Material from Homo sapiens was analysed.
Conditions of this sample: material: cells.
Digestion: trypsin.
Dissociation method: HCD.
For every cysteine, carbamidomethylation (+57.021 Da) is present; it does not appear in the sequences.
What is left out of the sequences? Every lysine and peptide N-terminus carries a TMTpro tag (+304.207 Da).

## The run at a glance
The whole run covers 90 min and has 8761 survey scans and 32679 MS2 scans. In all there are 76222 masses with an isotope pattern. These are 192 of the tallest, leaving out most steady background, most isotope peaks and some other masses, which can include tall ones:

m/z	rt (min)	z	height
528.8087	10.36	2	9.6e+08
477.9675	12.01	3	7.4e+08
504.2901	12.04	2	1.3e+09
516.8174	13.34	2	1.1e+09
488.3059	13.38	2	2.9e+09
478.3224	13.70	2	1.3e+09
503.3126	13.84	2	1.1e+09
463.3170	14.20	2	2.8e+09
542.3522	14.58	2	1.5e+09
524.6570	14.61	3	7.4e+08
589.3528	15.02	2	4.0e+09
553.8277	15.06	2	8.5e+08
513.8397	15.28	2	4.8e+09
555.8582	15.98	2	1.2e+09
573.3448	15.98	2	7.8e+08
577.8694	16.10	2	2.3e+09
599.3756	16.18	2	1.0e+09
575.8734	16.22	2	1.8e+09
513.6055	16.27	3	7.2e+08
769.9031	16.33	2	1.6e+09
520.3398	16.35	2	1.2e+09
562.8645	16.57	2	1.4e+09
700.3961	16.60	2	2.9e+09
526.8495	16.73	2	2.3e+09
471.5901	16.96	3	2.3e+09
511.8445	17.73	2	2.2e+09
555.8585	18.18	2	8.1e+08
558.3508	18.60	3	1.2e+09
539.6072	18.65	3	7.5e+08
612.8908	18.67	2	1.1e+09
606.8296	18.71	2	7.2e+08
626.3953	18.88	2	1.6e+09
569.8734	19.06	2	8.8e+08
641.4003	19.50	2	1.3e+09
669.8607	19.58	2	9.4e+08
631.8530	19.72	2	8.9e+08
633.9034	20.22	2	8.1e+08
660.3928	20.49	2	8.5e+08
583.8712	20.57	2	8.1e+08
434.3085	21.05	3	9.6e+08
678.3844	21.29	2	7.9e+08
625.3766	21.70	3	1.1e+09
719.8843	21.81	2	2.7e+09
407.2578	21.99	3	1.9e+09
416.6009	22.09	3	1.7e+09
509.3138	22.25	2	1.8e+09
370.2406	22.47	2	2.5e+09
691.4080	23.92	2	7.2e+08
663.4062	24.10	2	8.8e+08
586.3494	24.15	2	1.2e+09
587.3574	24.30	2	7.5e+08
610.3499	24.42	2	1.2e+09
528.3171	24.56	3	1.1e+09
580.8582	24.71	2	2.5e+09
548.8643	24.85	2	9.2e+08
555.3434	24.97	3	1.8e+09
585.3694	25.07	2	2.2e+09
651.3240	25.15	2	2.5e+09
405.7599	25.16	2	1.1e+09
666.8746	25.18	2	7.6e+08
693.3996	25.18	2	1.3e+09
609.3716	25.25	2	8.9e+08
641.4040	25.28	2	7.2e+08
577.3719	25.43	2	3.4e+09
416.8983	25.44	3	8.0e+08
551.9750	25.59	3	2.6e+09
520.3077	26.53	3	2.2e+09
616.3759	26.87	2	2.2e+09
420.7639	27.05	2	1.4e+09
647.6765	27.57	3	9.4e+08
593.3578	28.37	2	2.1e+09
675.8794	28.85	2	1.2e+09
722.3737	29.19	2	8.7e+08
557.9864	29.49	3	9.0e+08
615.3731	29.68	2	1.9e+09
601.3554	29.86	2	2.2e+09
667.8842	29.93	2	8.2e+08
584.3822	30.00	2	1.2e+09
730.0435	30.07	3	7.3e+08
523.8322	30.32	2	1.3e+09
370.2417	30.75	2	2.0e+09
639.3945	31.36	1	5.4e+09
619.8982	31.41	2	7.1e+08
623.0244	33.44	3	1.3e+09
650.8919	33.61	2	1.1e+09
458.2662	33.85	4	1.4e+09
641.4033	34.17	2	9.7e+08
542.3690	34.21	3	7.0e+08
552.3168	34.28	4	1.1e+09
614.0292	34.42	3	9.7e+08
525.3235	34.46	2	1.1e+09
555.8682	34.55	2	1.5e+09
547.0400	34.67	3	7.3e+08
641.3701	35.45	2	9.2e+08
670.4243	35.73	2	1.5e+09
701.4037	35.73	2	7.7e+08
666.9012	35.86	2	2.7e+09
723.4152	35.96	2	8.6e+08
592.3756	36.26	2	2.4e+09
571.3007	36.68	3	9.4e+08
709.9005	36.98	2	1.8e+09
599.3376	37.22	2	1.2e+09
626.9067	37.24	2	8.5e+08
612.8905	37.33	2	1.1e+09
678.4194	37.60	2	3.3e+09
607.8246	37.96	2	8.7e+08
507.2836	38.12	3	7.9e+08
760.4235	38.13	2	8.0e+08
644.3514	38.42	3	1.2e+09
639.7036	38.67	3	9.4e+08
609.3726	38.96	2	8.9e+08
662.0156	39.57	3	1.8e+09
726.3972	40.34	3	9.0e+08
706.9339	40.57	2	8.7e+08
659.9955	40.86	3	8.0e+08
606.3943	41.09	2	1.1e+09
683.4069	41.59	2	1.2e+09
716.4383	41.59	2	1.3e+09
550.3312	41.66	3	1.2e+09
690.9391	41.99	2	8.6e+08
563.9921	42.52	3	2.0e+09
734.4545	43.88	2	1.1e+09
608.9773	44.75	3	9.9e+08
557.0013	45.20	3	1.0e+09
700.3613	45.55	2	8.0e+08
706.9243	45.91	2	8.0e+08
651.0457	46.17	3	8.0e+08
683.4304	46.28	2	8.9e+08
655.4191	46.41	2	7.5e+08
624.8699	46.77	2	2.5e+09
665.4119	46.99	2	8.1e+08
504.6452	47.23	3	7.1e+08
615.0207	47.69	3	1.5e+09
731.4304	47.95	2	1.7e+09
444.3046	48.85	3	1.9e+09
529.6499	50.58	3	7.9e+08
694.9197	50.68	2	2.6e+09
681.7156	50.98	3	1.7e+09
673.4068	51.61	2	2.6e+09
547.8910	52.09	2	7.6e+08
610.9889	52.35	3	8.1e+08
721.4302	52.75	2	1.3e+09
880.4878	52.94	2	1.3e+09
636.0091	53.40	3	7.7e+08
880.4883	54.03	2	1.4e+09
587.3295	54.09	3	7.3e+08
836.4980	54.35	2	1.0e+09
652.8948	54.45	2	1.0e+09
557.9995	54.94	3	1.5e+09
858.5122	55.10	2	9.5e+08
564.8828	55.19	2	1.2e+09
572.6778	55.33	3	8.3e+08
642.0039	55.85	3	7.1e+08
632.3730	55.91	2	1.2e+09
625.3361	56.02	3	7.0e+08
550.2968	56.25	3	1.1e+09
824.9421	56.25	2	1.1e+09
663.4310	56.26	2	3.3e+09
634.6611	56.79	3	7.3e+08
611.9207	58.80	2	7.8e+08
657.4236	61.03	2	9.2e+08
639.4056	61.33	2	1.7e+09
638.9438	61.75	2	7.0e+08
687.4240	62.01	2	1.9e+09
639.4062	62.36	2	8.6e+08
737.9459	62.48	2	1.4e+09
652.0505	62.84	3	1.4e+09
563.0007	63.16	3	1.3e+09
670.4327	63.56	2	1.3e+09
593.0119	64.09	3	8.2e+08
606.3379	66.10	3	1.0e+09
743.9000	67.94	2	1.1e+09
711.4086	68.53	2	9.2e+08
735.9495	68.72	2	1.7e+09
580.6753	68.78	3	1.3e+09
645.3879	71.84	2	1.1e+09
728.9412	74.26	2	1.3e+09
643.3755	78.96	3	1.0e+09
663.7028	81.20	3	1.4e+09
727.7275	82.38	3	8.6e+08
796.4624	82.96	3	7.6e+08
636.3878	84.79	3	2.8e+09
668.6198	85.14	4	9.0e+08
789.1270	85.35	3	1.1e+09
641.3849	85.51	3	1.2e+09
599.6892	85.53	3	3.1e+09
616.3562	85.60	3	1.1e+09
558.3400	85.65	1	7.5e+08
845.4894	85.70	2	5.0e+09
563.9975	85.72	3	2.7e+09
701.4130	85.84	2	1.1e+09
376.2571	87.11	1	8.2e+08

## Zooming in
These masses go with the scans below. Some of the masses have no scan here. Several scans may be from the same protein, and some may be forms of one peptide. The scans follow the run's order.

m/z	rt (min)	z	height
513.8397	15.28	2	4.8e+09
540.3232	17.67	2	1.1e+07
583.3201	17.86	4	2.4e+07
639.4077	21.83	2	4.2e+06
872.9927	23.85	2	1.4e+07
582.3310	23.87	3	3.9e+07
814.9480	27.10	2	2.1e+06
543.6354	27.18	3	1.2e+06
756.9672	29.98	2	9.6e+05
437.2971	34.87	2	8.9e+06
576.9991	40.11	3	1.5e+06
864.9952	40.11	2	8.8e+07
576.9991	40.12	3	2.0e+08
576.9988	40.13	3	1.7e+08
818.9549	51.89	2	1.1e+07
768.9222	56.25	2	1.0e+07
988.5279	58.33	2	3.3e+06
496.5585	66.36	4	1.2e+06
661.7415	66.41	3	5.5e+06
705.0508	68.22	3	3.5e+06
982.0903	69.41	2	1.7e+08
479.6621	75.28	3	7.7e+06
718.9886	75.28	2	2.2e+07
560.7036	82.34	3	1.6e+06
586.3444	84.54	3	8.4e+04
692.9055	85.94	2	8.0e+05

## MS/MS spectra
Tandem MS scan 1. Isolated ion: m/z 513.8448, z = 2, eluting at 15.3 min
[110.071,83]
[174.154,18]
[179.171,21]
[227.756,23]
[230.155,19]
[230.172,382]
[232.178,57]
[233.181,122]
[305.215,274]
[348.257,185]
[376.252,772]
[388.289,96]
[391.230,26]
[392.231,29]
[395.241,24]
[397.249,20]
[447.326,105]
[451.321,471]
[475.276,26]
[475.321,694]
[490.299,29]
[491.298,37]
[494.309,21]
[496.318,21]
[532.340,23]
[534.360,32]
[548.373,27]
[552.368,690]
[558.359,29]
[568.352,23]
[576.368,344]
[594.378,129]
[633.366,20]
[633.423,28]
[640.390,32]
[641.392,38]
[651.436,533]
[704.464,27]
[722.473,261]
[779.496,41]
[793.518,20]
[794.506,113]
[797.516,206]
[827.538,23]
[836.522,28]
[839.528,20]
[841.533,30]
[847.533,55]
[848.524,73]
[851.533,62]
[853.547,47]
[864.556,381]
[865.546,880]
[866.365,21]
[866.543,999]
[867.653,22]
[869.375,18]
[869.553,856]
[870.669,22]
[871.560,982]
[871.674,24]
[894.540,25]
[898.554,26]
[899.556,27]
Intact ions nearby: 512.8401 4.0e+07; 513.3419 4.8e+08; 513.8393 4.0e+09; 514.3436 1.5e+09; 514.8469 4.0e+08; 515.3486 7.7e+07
Annotation: none
Plausible peptides: no reliable match

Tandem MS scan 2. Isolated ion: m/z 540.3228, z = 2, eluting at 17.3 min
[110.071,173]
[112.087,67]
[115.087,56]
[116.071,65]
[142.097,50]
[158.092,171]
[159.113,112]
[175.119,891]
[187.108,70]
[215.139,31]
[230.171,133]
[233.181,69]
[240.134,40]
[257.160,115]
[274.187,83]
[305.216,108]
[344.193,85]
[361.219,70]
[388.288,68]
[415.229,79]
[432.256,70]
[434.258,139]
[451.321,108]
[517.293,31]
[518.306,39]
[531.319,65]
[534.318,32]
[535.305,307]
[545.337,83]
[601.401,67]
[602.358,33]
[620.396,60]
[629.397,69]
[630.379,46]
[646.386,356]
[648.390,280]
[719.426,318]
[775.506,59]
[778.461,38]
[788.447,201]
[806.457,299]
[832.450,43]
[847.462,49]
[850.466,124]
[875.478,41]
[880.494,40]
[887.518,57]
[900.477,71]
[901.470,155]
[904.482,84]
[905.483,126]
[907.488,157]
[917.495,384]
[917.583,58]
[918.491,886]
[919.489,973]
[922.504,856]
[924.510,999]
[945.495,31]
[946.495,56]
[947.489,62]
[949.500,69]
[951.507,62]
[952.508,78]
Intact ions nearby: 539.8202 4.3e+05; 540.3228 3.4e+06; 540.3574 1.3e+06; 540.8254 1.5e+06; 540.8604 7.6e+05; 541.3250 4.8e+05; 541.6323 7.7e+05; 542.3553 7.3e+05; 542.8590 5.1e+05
Annotation:
m/z 112.09: imm(R-NH3)
m/z 158.09: y1-NH3
m/z 175.12: y1
m/z 257.16: y2-NH3
m/z 274.19: y2
m/z 305.22: tag ion
m/z 344.19: y3-NH3
m/z 361.22: y3
m/z 415.23: y4-NH3
m/z 432.26: y4
m/z 434.26: b1
m/z 517.29: b2-H2O
m/z 531.32: precursor-H2O 2+
m/z 535.31: b2
m/z 545.34: y5
m/z 620.40: a3
m/z 630.38: b3-H2O
m/z 646.39: y6
m/z 648.39: b3
m/z 719.43: b4
m/z 778.46: a5
m/z 788.45: b5-H2O
m/z 806.46: b5
m/z 887.52: b6-H2O
Plausible peptides:
- ETIASVR (confidence 99%)
Source protein: DNA-directed RNA polymerase II subunit RPB4 (POLR2D, O15514)

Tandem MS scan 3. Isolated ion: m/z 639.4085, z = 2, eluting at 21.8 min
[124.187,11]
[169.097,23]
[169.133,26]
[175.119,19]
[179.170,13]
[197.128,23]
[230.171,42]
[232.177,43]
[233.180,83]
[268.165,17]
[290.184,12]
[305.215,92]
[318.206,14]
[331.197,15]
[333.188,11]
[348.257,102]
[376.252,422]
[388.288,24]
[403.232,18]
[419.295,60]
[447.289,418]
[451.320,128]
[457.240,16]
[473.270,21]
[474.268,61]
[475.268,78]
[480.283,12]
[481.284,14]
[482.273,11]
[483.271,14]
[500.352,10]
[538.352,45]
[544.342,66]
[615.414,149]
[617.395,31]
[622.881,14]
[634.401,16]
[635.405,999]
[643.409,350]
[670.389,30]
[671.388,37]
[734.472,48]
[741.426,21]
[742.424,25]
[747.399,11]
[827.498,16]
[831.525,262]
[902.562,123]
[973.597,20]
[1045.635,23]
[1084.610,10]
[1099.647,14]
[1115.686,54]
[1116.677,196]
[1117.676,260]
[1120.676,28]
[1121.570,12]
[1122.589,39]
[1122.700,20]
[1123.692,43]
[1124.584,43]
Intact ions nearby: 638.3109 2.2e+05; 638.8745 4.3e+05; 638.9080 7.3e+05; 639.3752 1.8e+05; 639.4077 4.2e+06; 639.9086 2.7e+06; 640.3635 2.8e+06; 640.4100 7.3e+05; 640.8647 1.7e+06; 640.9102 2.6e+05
Annotation:
m/z 169.10: internal-AP
m/z 169.13: internal-PV-CO
m/z 197.13: internal-PV
m/z 268.17: internal-APV
m/z 305.22: tag ion
m/z 348.26: a1
m/z 376.25: b1
m/z 419.30: a2
m/z 447.29: b2
m/z 451.32: y1
m/z 538.35: y2
m/z 544.34: b3
m/z 615.41: a4
m/z 617.40: y3-H2O
m/z 635.41: y3
m/z 643.41: b4
m/z 734.47: y4
m/z 827.50: b6
m/z 831.53: y5
m/z 902.56: y6
Plausible peptides:
- AAPVPSK (confidence 99%)
Source protein: Inactive tyrosine-protein kinase PRAG1 (PRAG1, Q86YV5)

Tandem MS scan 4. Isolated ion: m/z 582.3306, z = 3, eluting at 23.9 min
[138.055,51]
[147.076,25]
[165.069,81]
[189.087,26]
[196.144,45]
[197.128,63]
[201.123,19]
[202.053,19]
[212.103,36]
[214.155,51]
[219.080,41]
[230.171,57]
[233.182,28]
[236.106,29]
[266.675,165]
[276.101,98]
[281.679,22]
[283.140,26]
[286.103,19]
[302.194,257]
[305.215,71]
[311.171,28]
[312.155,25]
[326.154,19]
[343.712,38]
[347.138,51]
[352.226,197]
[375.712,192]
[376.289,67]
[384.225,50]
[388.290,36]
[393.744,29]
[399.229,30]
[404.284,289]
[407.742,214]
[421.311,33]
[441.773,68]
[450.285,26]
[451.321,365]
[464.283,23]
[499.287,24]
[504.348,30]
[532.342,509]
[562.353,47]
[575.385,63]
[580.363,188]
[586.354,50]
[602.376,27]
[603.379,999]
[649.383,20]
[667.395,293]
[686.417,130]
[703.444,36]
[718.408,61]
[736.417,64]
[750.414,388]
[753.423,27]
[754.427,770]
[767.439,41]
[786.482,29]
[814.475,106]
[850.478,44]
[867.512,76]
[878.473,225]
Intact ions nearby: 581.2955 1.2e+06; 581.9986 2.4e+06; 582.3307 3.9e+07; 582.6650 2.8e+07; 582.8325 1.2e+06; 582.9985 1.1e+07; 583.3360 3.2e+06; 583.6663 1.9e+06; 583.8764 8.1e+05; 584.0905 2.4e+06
Annotation:
m/z 201.12: internal-IS
m/z 219.08: internal-AM[+15.9949]
m/z 276.10: internal-M[+15.9949]Q
m/z 281.68: y2-H2O 2+
m/z 305.22: tag ion
m/z 347.14: internal-QAM[+15.9949]
m/z 376.29: a1
m/z 404.28: b1
m/z 451.32: y1
m/z 504.35: a2
m/z 532.34: b2
m/z 562.35: y2-H2O
m/z 575.39: a3
m/z 580.36: y2
m/z 586.35: b3-NH3
m/z 603.38: b3
m/z 649.38: y3-H2O
m/z 667.40: y3
m/z 686.42: b4-CH4SO
m/z 736.42: y4-H2O
m/z 750.41: b4
m/z 754.43: y4
m/z 814.48: b5-CH4SO
m/z 850.48: y5-NH3
m/z 867.51: y5
m/z 878.47: b5
Plausible peptides:
- VQAM[+15.9949]QISSEK (confidence 99%)
Source protein: Protein CDV3 homolog (CDV3, Q9UKY7)

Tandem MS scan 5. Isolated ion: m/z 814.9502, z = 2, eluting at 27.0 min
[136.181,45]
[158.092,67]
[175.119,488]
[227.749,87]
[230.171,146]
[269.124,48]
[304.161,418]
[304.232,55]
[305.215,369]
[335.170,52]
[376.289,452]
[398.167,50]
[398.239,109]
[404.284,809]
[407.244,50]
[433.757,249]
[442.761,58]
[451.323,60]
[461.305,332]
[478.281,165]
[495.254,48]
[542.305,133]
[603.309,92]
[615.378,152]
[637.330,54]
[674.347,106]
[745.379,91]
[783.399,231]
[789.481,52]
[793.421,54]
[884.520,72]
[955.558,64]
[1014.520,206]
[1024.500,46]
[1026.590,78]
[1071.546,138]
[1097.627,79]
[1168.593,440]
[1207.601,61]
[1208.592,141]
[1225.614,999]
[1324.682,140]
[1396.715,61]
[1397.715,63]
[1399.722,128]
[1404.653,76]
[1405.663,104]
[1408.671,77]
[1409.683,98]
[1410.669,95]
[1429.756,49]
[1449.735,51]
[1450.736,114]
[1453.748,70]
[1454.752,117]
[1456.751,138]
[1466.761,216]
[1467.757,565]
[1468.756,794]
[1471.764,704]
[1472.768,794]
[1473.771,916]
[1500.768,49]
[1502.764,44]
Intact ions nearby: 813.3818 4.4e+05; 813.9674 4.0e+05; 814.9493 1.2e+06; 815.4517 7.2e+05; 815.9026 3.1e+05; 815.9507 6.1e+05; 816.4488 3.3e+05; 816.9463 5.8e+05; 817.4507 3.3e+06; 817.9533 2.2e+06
Annotation:
m/z 158.09: y1-NH3
m/z 175.12: y1
m/z 304.16: y2
m/z 305.22: tag ion
m/z 376.29: a1
m/z 404.28: b1
m/z 461.31: b2
m/z 495.25: internal-PGPTAA
m/z 603.31: y5
m/z 615.38: b4
m/z 674.35: y6
m/z 745.38: y7
m/z 884.52: b7
m/z 955.56: b8
m/z 1014.52: y10
m/z 1026.59: b9
m/z 1071.55: y11
m/z 1097.63: b10
m/z 1168.59: y12
m/z 1207.60: y13-H2O
m/z 1208.59: y13-NH3
m/z 1225.61: y13
Plausible peptides:
- VGPGPTAAAAVEER (confidence 99%)
Source protein: Cytoskeleton-associated protein 2-like (CKAP2L, Q8IYA6)

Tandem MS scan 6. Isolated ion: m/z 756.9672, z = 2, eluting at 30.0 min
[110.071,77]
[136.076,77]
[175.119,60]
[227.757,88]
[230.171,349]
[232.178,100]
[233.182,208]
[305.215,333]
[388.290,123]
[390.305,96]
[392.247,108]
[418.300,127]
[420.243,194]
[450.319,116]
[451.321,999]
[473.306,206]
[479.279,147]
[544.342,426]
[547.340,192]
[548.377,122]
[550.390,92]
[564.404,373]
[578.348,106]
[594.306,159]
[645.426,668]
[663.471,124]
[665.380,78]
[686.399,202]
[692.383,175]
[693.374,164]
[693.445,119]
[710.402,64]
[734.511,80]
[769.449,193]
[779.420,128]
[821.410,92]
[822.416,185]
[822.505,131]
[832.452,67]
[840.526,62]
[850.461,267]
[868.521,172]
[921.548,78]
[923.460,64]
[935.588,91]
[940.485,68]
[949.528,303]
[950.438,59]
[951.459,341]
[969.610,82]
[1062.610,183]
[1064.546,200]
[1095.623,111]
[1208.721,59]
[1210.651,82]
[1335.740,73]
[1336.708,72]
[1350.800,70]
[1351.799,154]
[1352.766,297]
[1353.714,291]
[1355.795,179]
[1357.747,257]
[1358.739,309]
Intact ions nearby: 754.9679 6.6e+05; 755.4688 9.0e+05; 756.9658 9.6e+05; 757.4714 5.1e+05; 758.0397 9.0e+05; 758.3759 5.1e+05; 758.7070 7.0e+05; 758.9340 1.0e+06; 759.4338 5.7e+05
Annotation:
m/z 305.22: tag ion
m/z 392.25: b1
m/z 451.32: y1
m/z 479.28: b2
m/z 564.40: y2
m/z 578.35: b3
m/z 663.47: y3
m/z 734.51: y4
m/z 779.42: b5
m/z 832.45: b6-H2O
m/z 850.46: b6
m/z 935.59: y6
m/z 949.53: b7
m/z 1062.61: b8
Plausible peptides:
- SSVNSAVLK (confidence 99%)
Source protein: Cytoskeleton-associated protein 2-like (CKAP2L, Q8IYA6)

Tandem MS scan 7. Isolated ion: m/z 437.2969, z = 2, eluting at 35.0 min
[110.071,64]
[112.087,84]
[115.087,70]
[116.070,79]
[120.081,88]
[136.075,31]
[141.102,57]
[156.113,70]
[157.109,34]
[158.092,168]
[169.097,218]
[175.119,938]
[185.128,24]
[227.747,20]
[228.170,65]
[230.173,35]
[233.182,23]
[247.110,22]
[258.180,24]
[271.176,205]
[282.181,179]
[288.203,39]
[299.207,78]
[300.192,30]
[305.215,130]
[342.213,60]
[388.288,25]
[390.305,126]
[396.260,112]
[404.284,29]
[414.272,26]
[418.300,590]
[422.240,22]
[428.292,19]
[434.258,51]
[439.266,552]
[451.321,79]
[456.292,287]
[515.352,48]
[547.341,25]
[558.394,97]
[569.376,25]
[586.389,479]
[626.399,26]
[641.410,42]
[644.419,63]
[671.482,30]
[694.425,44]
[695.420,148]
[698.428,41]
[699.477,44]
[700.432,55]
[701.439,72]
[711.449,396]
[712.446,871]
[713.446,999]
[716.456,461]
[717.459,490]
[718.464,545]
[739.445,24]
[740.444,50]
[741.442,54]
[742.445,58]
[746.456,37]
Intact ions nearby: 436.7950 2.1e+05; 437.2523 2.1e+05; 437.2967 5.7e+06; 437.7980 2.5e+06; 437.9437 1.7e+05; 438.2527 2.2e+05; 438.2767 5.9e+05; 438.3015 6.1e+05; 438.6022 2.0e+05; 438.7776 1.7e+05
Annotation: none
Plausible peptides: no confident match

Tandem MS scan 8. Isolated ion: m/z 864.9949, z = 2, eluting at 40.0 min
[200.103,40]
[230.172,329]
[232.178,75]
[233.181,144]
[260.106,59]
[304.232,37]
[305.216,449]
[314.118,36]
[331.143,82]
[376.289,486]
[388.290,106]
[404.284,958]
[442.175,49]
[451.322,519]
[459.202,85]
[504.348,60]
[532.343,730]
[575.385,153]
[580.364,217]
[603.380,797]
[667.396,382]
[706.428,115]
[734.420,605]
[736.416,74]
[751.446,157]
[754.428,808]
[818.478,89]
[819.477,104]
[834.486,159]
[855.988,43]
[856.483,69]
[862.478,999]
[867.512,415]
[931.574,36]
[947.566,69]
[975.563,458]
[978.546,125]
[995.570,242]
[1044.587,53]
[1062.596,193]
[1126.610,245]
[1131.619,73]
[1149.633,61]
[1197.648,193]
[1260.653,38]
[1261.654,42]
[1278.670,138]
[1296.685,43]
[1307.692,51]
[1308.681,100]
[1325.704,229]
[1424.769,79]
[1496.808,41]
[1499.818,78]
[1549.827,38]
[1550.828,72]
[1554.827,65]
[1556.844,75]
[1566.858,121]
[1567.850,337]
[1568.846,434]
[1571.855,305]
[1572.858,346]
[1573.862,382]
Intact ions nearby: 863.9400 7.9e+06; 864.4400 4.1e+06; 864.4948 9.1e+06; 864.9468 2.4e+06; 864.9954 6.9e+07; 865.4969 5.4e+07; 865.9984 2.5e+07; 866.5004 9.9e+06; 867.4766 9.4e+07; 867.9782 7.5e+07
Compared with scan 4, the neutral mass is about 15.99 Da lighter. Recurring here: scan 4's b1, b2, b3, y1, y2, y3, y4 and y5. Moved by the same mass: scan 4's b4 to 734.42, b5 to 862.48.
Annotation:
m/z 200.10: internal-QA
m/z 260.11: internal-MQ
m/z 305.22: tag ion
m/z 331.14: internal-QAM
m/z 376.29: a1
m/z 404.28: b1
m/z 451.32: y1
m/z 459.20: internal-QAMQ
m/z 504.35: a2
m/z 532.34: b2
m/z 575.39: a3
m/z 580.36: y2
m/z 603.38: b3
m/z 667.40: y3
m/z 706.43: a4
m/z 734.42: b4
m/z 736.42: y4-H2O
m/z 754.43: y4
m/z 834.49: a5
m/z 855.99: precursor-H2O 2+
m/z 856.48: precursor-NH3 2+
m/z 862.48: b5
m/z 867.51: y5
m/z 947.57: a6
m/z 975.56: b6
m/z 978.55: y6-NH3
m/z 995.57: y6
m/z 1044.59: b7-H2O
m/z 1062.60: b7
m/z 1126.61: y7
m/z 1131.62: b8-H2O
m/z 1149.63: b8
m/z 1197.65: y8
m/z 1260.65: b9-H2O
m/z 1261.65: b9-NH3
m/z 1278.67: b9
m/z 1307.69: y9-H2O
m/z 1308.68: y9-NH3
m/z 1325.70: y9
Plausible peptides:
- VQAMQISSEK (confidence 99%)
Source protein: Protein CDV3 homolog (CDV3, Q9UKY7)

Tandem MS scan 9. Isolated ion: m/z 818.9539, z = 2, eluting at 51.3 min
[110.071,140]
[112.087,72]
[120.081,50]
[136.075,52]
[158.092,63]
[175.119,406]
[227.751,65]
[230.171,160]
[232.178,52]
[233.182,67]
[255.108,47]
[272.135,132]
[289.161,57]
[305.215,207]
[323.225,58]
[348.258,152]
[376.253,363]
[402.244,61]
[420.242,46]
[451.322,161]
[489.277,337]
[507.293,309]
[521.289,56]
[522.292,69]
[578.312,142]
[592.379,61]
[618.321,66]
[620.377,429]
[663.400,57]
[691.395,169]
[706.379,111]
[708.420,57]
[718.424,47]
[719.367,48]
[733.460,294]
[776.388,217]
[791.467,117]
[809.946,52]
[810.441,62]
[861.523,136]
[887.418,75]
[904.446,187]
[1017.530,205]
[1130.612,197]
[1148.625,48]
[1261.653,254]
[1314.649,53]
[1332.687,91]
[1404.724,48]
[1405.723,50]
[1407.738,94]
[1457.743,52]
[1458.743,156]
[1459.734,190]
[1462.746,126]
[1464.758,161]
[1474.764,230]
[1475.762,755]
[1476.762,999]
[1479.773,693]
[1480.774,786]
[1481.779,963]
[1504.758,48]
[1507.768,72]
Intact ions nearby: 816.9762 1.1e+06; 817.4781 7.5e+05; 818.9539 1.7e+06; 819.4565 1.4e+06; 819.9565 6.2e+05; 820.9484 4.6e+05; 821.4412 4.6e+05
Annotation:
m/z 112.09: imm(R-NH3)
m/z 158.09: y1-NH3
m/z 175.12: y1
m/z 272.14: y2-NH3
m/z 289.16: y2
m/z 305.22: tag ion
m/z 348.26: a1
m/z 376.25: b1
m/z 402.24: y3
m/z 489.28: y4
m/z 507.29: b2
m/z 592.38: a3
m/z 618.32: y5
m/z 620.38: b3
m/z 719.37: y6
m/z 733.46: b4
m/z 776.39: y7
m/z 809.95: precursor-H2O 2+
m/z 810.44: precursor-NH3 2+
m/z 861.52: b5
m/z 887.42: y8-NH3
m/z 904.45: y8
m/z 1017.53: y9
m/z 1130.61: y10
m/z 1148.63: b8
m/z 1261.65: y11
Plausible peptides:
- AMLLQGTESLNR (confidence 99%)
Source protein: Vesicle transport through interaction with t-SNAREs homolog 1B (VTI1B, Q9UEU0)

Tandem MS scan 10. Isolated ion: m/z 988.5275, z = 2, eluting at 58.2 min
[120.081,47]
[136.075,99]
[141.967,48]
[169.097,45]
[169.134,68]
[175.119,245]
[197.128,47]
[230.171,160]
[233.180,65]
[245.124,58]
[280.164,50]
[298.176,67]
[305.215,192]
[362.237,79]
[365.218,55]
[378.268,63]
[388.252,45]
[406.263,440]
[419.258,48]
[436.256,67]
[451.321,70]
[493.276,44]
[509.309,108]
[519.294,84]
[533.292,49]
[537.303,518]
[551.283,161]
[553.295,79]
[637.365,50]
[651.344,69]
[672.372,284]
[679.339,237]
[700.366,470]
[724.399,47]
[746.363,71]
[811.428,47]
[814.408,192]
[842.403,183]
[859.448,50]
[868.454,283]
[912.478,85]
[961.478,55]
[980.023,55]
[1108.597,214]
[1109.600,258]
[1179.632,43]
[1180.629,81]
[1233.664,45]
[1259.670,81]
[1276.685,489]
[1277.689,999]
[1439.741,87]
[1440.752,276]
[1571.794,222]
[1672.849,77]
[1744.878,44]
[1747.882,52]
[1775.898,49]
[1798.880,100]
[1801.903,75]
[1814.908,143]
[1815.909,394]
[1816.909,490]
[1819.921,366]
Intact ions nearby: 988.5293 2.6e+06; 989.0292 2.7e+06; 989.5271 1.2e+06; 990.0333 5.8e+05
Annotation:
m/z 136.08: imm(Y)
m/z 175.12: y1
m/z 245.12: y2-NH3
m/z 280.16: internal-PVT-H2O
m/z 298.18: internal-PVT
m/z 305.22: tag ion
m/z 365.22: internal-PAPV
m/z 378.27: a1
m/z 406.26: b1
m/z 509.31: a2
m/z 519.29: b2-H2O
m/z 537.30: b2
m/z 553.30: internal-PAPVTS
m/z 637.37: y5
m/z 672.37: a3
m/z 700.37: b3
m/z 724.40: y6
m/z 811.43: y7
m/z 868.45: b5
m/z 912.48: y8
m/z 980.02: precursor-NH3 2+
m/z 1108.60: y10
m/z 1109.60: y10 M+1
m/z 1179.63: y11
m/z 1259.67: y12-NH3
m/z 1276.69: y12
m/z 1439.74: y13
Plausible peptides:
- TMYPAPVTSSVYLSR (confidence 99%)
Source protein: Elongator complex protein 1 (ELP1, O95163)

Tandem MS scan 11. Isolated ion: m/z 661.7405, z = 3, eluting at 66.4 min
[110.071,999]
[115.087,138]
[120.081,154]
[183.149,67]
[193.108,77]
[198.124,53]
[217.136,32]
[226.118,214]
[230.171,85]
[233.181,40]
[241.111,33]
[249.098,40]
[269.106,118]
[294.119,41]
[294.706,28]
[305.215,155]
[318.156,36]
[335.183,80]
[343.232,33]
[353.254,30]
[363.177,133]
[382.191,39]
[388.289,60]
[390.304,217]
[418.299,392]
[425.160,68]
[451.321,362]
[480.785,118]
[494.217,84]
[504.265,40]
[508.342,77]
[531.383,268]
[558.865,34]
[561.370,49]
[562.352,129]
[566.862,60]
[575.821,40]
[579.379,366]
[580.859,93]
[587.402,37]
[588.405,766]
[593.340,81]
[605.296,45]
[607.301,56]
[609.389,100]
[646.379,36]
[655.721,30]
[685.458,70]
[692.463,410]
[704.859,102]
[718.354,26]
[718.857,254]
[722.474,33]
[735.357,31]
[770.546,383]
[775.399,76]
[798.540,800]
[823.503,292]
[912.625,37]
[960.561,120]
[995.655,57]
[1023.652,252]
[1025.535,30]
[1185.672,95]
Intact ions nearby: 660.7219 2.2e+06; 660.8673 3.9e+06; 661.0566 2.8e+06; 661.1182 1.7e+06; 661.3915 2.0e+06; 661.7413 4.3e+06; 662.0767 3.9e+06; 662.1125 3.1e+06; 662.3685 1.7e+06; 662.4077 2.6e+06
Annotation:
m/z 110.07: imm(H)
m/z 198.12: internal-PQ-CO
m/z 226.12: internal-PQ
m/z 241.11: internal-HM-CO
m/z 269.11: internal-HM
m/z 305.22: tag ion
m/z 363.18: internal-PQH
m/z 382.19: internal-HMI
m/z 390.30: a1
m/z 418.30: b1
m/z 451.32: y1
m/z 480.79: y5 2+
m/z 494.22: internal-PQHM
m/z 531.38: b2
m/z 561.37: y2-H2O
m/z 562.35: y2-NH3
m/z 579.38: y2
m/z 580.86: b8 2+
m/z 588.41: b3
m/z 593.34: y7 2+
m/z 607.30: internal-PQHMI
m/z 646.38: b9 2+
m/z 685.46: b4
m/z 692.46: y3
m/z 735.36: internal-PQHMIQ
m/z 770.55: a5
m/z 798.54: b5
m/z 823.50: y4
m/z 960.56: y5
m/z 995.66: a7
m/z 1023.65: b7
m/z 1185.67: y7
Plausible peptides:
- ILGPIPQHMIQK (confidence 99%)
Source protein: Dual specificity protein kinase CLK4 (CLK4, Q9HAZ1)

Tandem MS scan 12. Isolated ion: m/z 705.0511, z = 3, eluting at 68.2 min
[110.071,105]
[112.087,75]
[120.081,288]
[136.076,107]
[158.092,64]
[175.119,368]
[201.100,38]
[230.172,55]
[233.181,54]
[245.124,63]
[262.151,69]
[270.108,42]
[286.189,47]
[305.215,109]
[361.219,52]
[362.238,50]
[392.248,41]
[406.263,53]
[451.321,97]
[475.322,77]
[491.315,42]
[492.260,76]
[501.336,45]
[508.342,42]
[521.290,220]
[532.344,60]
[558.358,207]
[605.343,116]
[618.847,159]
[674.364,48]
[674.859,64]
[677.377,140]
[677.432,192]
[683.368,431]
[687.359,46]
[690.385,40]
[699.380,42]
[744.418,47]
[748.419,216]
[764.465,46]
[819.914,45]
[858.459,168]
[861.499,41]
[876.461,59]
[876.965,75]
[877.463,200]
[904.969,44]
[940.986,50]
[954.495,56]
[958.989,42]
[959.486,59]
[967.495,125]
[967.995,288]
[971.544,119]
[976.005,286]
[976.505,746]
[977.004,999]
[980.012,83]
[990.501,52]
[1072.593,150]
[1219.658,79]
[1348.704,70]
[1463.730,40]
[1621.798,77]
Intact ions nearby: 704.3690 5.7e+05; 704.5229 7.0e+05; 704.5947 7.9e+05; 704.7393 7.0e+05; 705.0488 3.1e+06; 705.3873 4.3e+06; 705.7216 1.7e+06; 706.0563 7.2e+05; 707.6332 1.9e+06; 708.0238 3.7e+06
Annotation:
m/z 112.09: imm(R-NH3)
m/z 120.08: imm(F)
m/z 158.09: y1-NH3
m/z 175.12: y1
m/z 245.12: y2-NH3
m/z 262.15: y2
m/z 305.22: tag ion
m/z 361.22: y3
m/z 362.24: b1
m/z 475.32: b2
m/z 492.26: y4
m/z 532.34: b3
m/z 605.34: y5
m/z 618.85: y10 2+
m/z 674.36: y11-H2O 2+
m/z 674.86: y11-NH3 2+
m/z 683.37: y11 2+
m/z 699.38: precursor-NH3 3+
m/z 744.42: y6-NH3
m/z 748.42: b5
m/z 819.91: y14 2+
m/z 858.46: y7-NH3
m/z 876.46: y15 2+
m/z 876.97: b13 2+
m/z 877.46: b6
m/z 971.54: y8-NH3
m/z 1072.59: y9-NH3
m/z 1219.66: y10-NH3
m/z 1348.70: y11-NH3
m/z 1463.73: y12-NH3
m/z 1621.80: y14-NH3
Plausible peptides:
- GIGTDEFTLNRIMVSR (confidence 99%)
Source protein: Annexin A3 (ANXA3, P12429)

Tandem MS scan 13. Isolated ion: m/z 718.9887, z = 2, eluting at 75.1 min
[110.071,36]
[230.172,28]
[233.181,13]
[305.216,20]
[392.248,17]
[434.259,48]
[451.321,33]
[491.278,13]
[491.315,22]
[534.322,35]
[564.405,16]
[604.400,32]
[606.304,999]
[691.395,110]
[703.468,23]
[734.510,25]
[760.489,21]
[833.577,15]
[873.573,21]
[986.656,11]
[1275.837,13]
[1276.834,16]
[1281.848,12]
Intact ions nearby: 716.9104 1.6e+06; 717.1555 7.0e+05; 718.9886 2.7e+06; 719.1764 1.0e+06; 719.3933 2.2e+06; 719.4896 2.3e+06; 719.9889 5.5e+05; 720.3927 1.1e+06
Annotation:
m/z 305.22: tag ion
m/z 392.25: b1
m/z 451.32: y1
m/z 491.32: b2
m/z 564.41: y2
m/z 604.40: b3
m/z 703.47: b4
m/z 734.51: y4
m/z 760.49: b5
m/z 833.58: y5
m/z 873.57: b6
m/z 986.66: b7
Plausible peptides:
- SVIVGLIK (confidence 90%)
Source protein: Ubiquitin-conjugating enzyme E2 variant 3 (UEVLD, Q8IX04)

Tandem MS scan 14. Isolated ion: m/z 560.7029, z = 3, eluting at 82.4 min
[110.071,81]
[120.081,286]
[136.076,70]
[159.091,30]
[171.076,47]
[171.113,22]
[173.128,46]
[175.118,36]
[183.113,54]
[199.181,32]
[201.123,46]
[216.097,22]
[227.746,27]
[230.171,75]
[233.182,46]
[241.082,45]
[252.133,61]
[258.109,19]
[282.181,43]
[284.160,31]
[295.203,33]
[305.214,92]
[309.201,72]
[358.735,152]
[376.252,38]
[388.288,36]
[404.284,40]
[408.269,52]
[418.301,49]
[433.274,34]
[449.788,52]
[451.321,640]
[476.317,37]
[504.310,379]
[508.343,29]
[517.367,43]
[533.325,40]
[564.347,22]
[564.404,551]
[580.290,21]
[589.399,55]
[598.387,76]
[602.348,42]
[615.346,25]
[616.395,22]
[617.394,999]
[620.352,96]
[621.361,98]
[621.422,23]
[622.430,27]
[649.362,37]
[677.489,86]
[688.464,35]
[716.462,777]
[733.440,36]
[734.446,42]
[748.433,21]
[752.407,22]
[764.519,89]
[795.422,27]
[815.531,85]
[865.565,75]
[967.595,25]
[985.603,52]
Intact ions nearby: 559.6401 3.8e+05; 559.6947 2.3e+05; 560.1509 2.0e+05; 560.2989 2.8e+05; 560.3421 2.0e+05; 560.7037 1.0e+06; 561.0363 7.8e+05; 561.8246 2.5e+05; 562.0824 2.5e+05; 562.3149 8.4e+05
Annotation:
m/z 173.13: internal-VT-CO
m/z 183.11: internal-VT-H2O
m/z 201.12: internal-VT
m/z 305.21: tag ion
m/z 376.25: b1
m/z 433.27: b2
m/z 451.32: y1
m/z 476.32: a3
m/z 504.31: b3
m/z 564.40: y2
m/z 589.40: a4
m/z 617.39: b4
m/z 677.49: y3
m/z 688.46: a5
m/z 716.46: b5
m/z 764.52: y4
m/z 815.53: b6
m/z 865.57: y5
m/z 985.60: b8-H2O
Plausible peptides:
- AGAIVVTSLIK (confidence 99%)
Source protein: Glutaminase kidney isoform, mitochondrial (GLS, O94925)

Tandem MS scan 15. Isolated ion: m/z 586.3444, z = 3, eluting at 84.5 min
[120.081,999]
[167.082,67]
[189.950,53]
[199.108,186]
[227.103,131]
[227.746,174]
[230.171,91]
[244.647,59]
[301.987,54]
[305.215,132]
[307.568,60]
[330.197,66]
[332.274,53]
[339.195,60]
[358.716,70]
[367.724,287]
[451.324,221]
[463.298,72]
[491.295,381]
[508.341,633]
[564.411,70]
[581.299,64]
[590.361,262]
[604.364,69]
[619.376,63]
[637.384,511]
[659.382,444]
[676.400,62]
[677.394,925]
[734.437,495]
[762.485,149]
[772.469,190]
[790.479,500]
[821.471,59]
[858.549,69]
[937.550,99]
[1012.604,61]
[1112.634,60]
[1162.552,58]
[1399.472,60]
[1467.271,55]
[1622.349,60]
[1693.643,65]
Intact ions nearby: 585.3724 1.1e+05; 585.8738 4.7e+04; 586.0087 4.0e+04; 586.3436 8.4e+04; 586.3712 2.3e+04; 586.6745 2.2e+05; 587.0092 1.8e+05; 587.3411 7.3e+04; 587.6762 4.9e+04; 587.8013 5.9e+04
Annotation: none
Plausible peptides: no confident match

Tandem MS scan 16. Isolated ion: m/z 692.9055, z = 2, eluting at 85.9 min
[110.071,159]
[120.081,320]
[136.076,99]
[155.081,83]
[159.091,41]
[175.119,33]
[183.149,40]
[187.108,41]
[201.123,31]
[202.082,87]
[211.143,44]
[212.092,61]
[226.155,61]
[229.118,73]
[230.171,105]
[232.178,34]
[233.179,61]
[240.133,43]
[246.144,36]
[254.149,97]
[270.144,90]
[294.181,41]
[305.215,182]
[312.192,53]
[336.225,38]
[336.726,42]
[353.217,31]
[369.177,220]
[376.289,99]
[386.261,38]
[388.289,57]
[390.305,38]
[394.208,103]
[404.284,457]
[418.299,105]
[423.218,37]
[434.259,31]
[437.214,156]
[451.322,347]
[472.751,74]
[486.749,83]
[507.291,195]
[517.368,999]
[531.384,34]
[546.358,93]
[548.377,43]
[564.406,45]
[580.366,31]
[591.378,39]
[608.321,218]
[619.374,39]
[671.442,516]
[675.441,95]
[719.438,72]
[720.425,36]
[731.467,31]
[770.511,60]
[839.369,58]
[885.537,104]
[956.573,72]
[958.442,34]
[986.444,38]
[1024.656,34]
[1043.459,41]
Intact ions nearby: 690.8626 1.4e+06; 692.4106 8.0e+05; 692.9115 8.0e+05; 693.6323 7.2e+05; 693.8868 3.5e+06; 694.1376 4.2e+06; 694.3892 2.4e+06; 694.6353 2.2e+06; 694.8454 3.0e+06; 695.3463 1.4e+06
Annotation: none
Plausible peptides: unassigned

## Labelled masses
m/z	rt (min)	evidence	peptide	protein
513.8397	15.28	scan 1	unknown	-
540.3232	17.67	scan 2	ETIASVR	POLR2D
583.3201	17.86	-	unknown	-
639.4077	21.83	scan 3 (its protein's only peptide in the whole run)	AAPVPSK	PRAG1 (rests on one peptide)
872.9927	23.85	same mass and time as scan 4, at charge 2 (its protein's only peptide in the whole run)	VQAM[+15.9949]QISSEK	CDV3 (rests on one peptide)
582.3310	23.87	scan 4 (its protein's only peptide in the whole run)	VQAM[+15.9949]QISSEK	CDV3 (rests on one peptide)
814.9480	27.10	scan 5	VGPGPTAAAAVEER	CKAP2L
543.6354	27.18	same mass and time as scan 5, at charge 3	VGPGPTAAAAVEER	CKAP2L
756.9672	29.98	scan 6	SSVNSAVLK	CKAP2L
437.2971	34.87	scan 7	unknown	-
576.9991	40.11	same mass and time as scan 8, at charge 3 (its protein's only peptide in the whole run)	VQAMQISSEK	CDV3 (rests on one peptide)
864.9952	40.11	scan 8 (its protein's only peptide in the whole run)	VQAMQISSEK	CDV3 (rests on one peptide)
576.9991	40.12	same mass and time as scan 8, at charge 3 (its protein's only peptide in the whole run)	VQAMQISSEK	CDV3 (rests on one peptide)
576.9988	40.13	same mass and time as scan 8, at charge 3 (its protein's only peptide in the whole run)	VQAMQISSEK	CDV3 (rests on one peptide)
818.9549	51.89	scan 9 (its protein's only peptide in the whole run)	AMLLQGTESLNR	VTI1B (rests on one peptide)
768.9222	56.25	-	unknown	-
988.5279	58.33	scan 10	TMYPAPVTSSVYLSR	ELP1
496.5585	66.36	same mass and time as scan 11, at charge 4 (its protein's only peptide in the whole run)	ILGPIPQHMIQK	CLK4 (rests on one peptide)
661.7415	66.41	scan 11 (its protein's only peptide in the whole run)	ILGPIPQHMIQK	CLK4 (rests on one peptide)
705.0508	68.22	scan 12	GIGTDEFTLNRIMVSR	ANXA3
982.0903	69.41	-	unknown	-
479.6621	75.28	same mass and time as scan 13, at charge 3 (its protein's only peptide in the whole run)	SVIVGLIK	UEVLD (rests on one peptide)
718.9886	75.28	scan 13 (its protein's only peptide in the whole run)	SVIVGLIK	UEVLD (rests on one peptide)
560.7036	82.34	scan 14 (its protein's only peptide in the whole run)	AGAIVVTSLIK	GLS (rests on one peptide)
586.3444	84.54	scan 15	unknown	-
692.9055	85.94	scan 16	unknown	-

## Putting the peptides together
- Scans 5 and 6: 2 peptides of Cytoskeleton-associated protein 2-like (CKAP2L, Q8IYA6). These scans cover residues 2-15 and 230-238 of its 745 residues.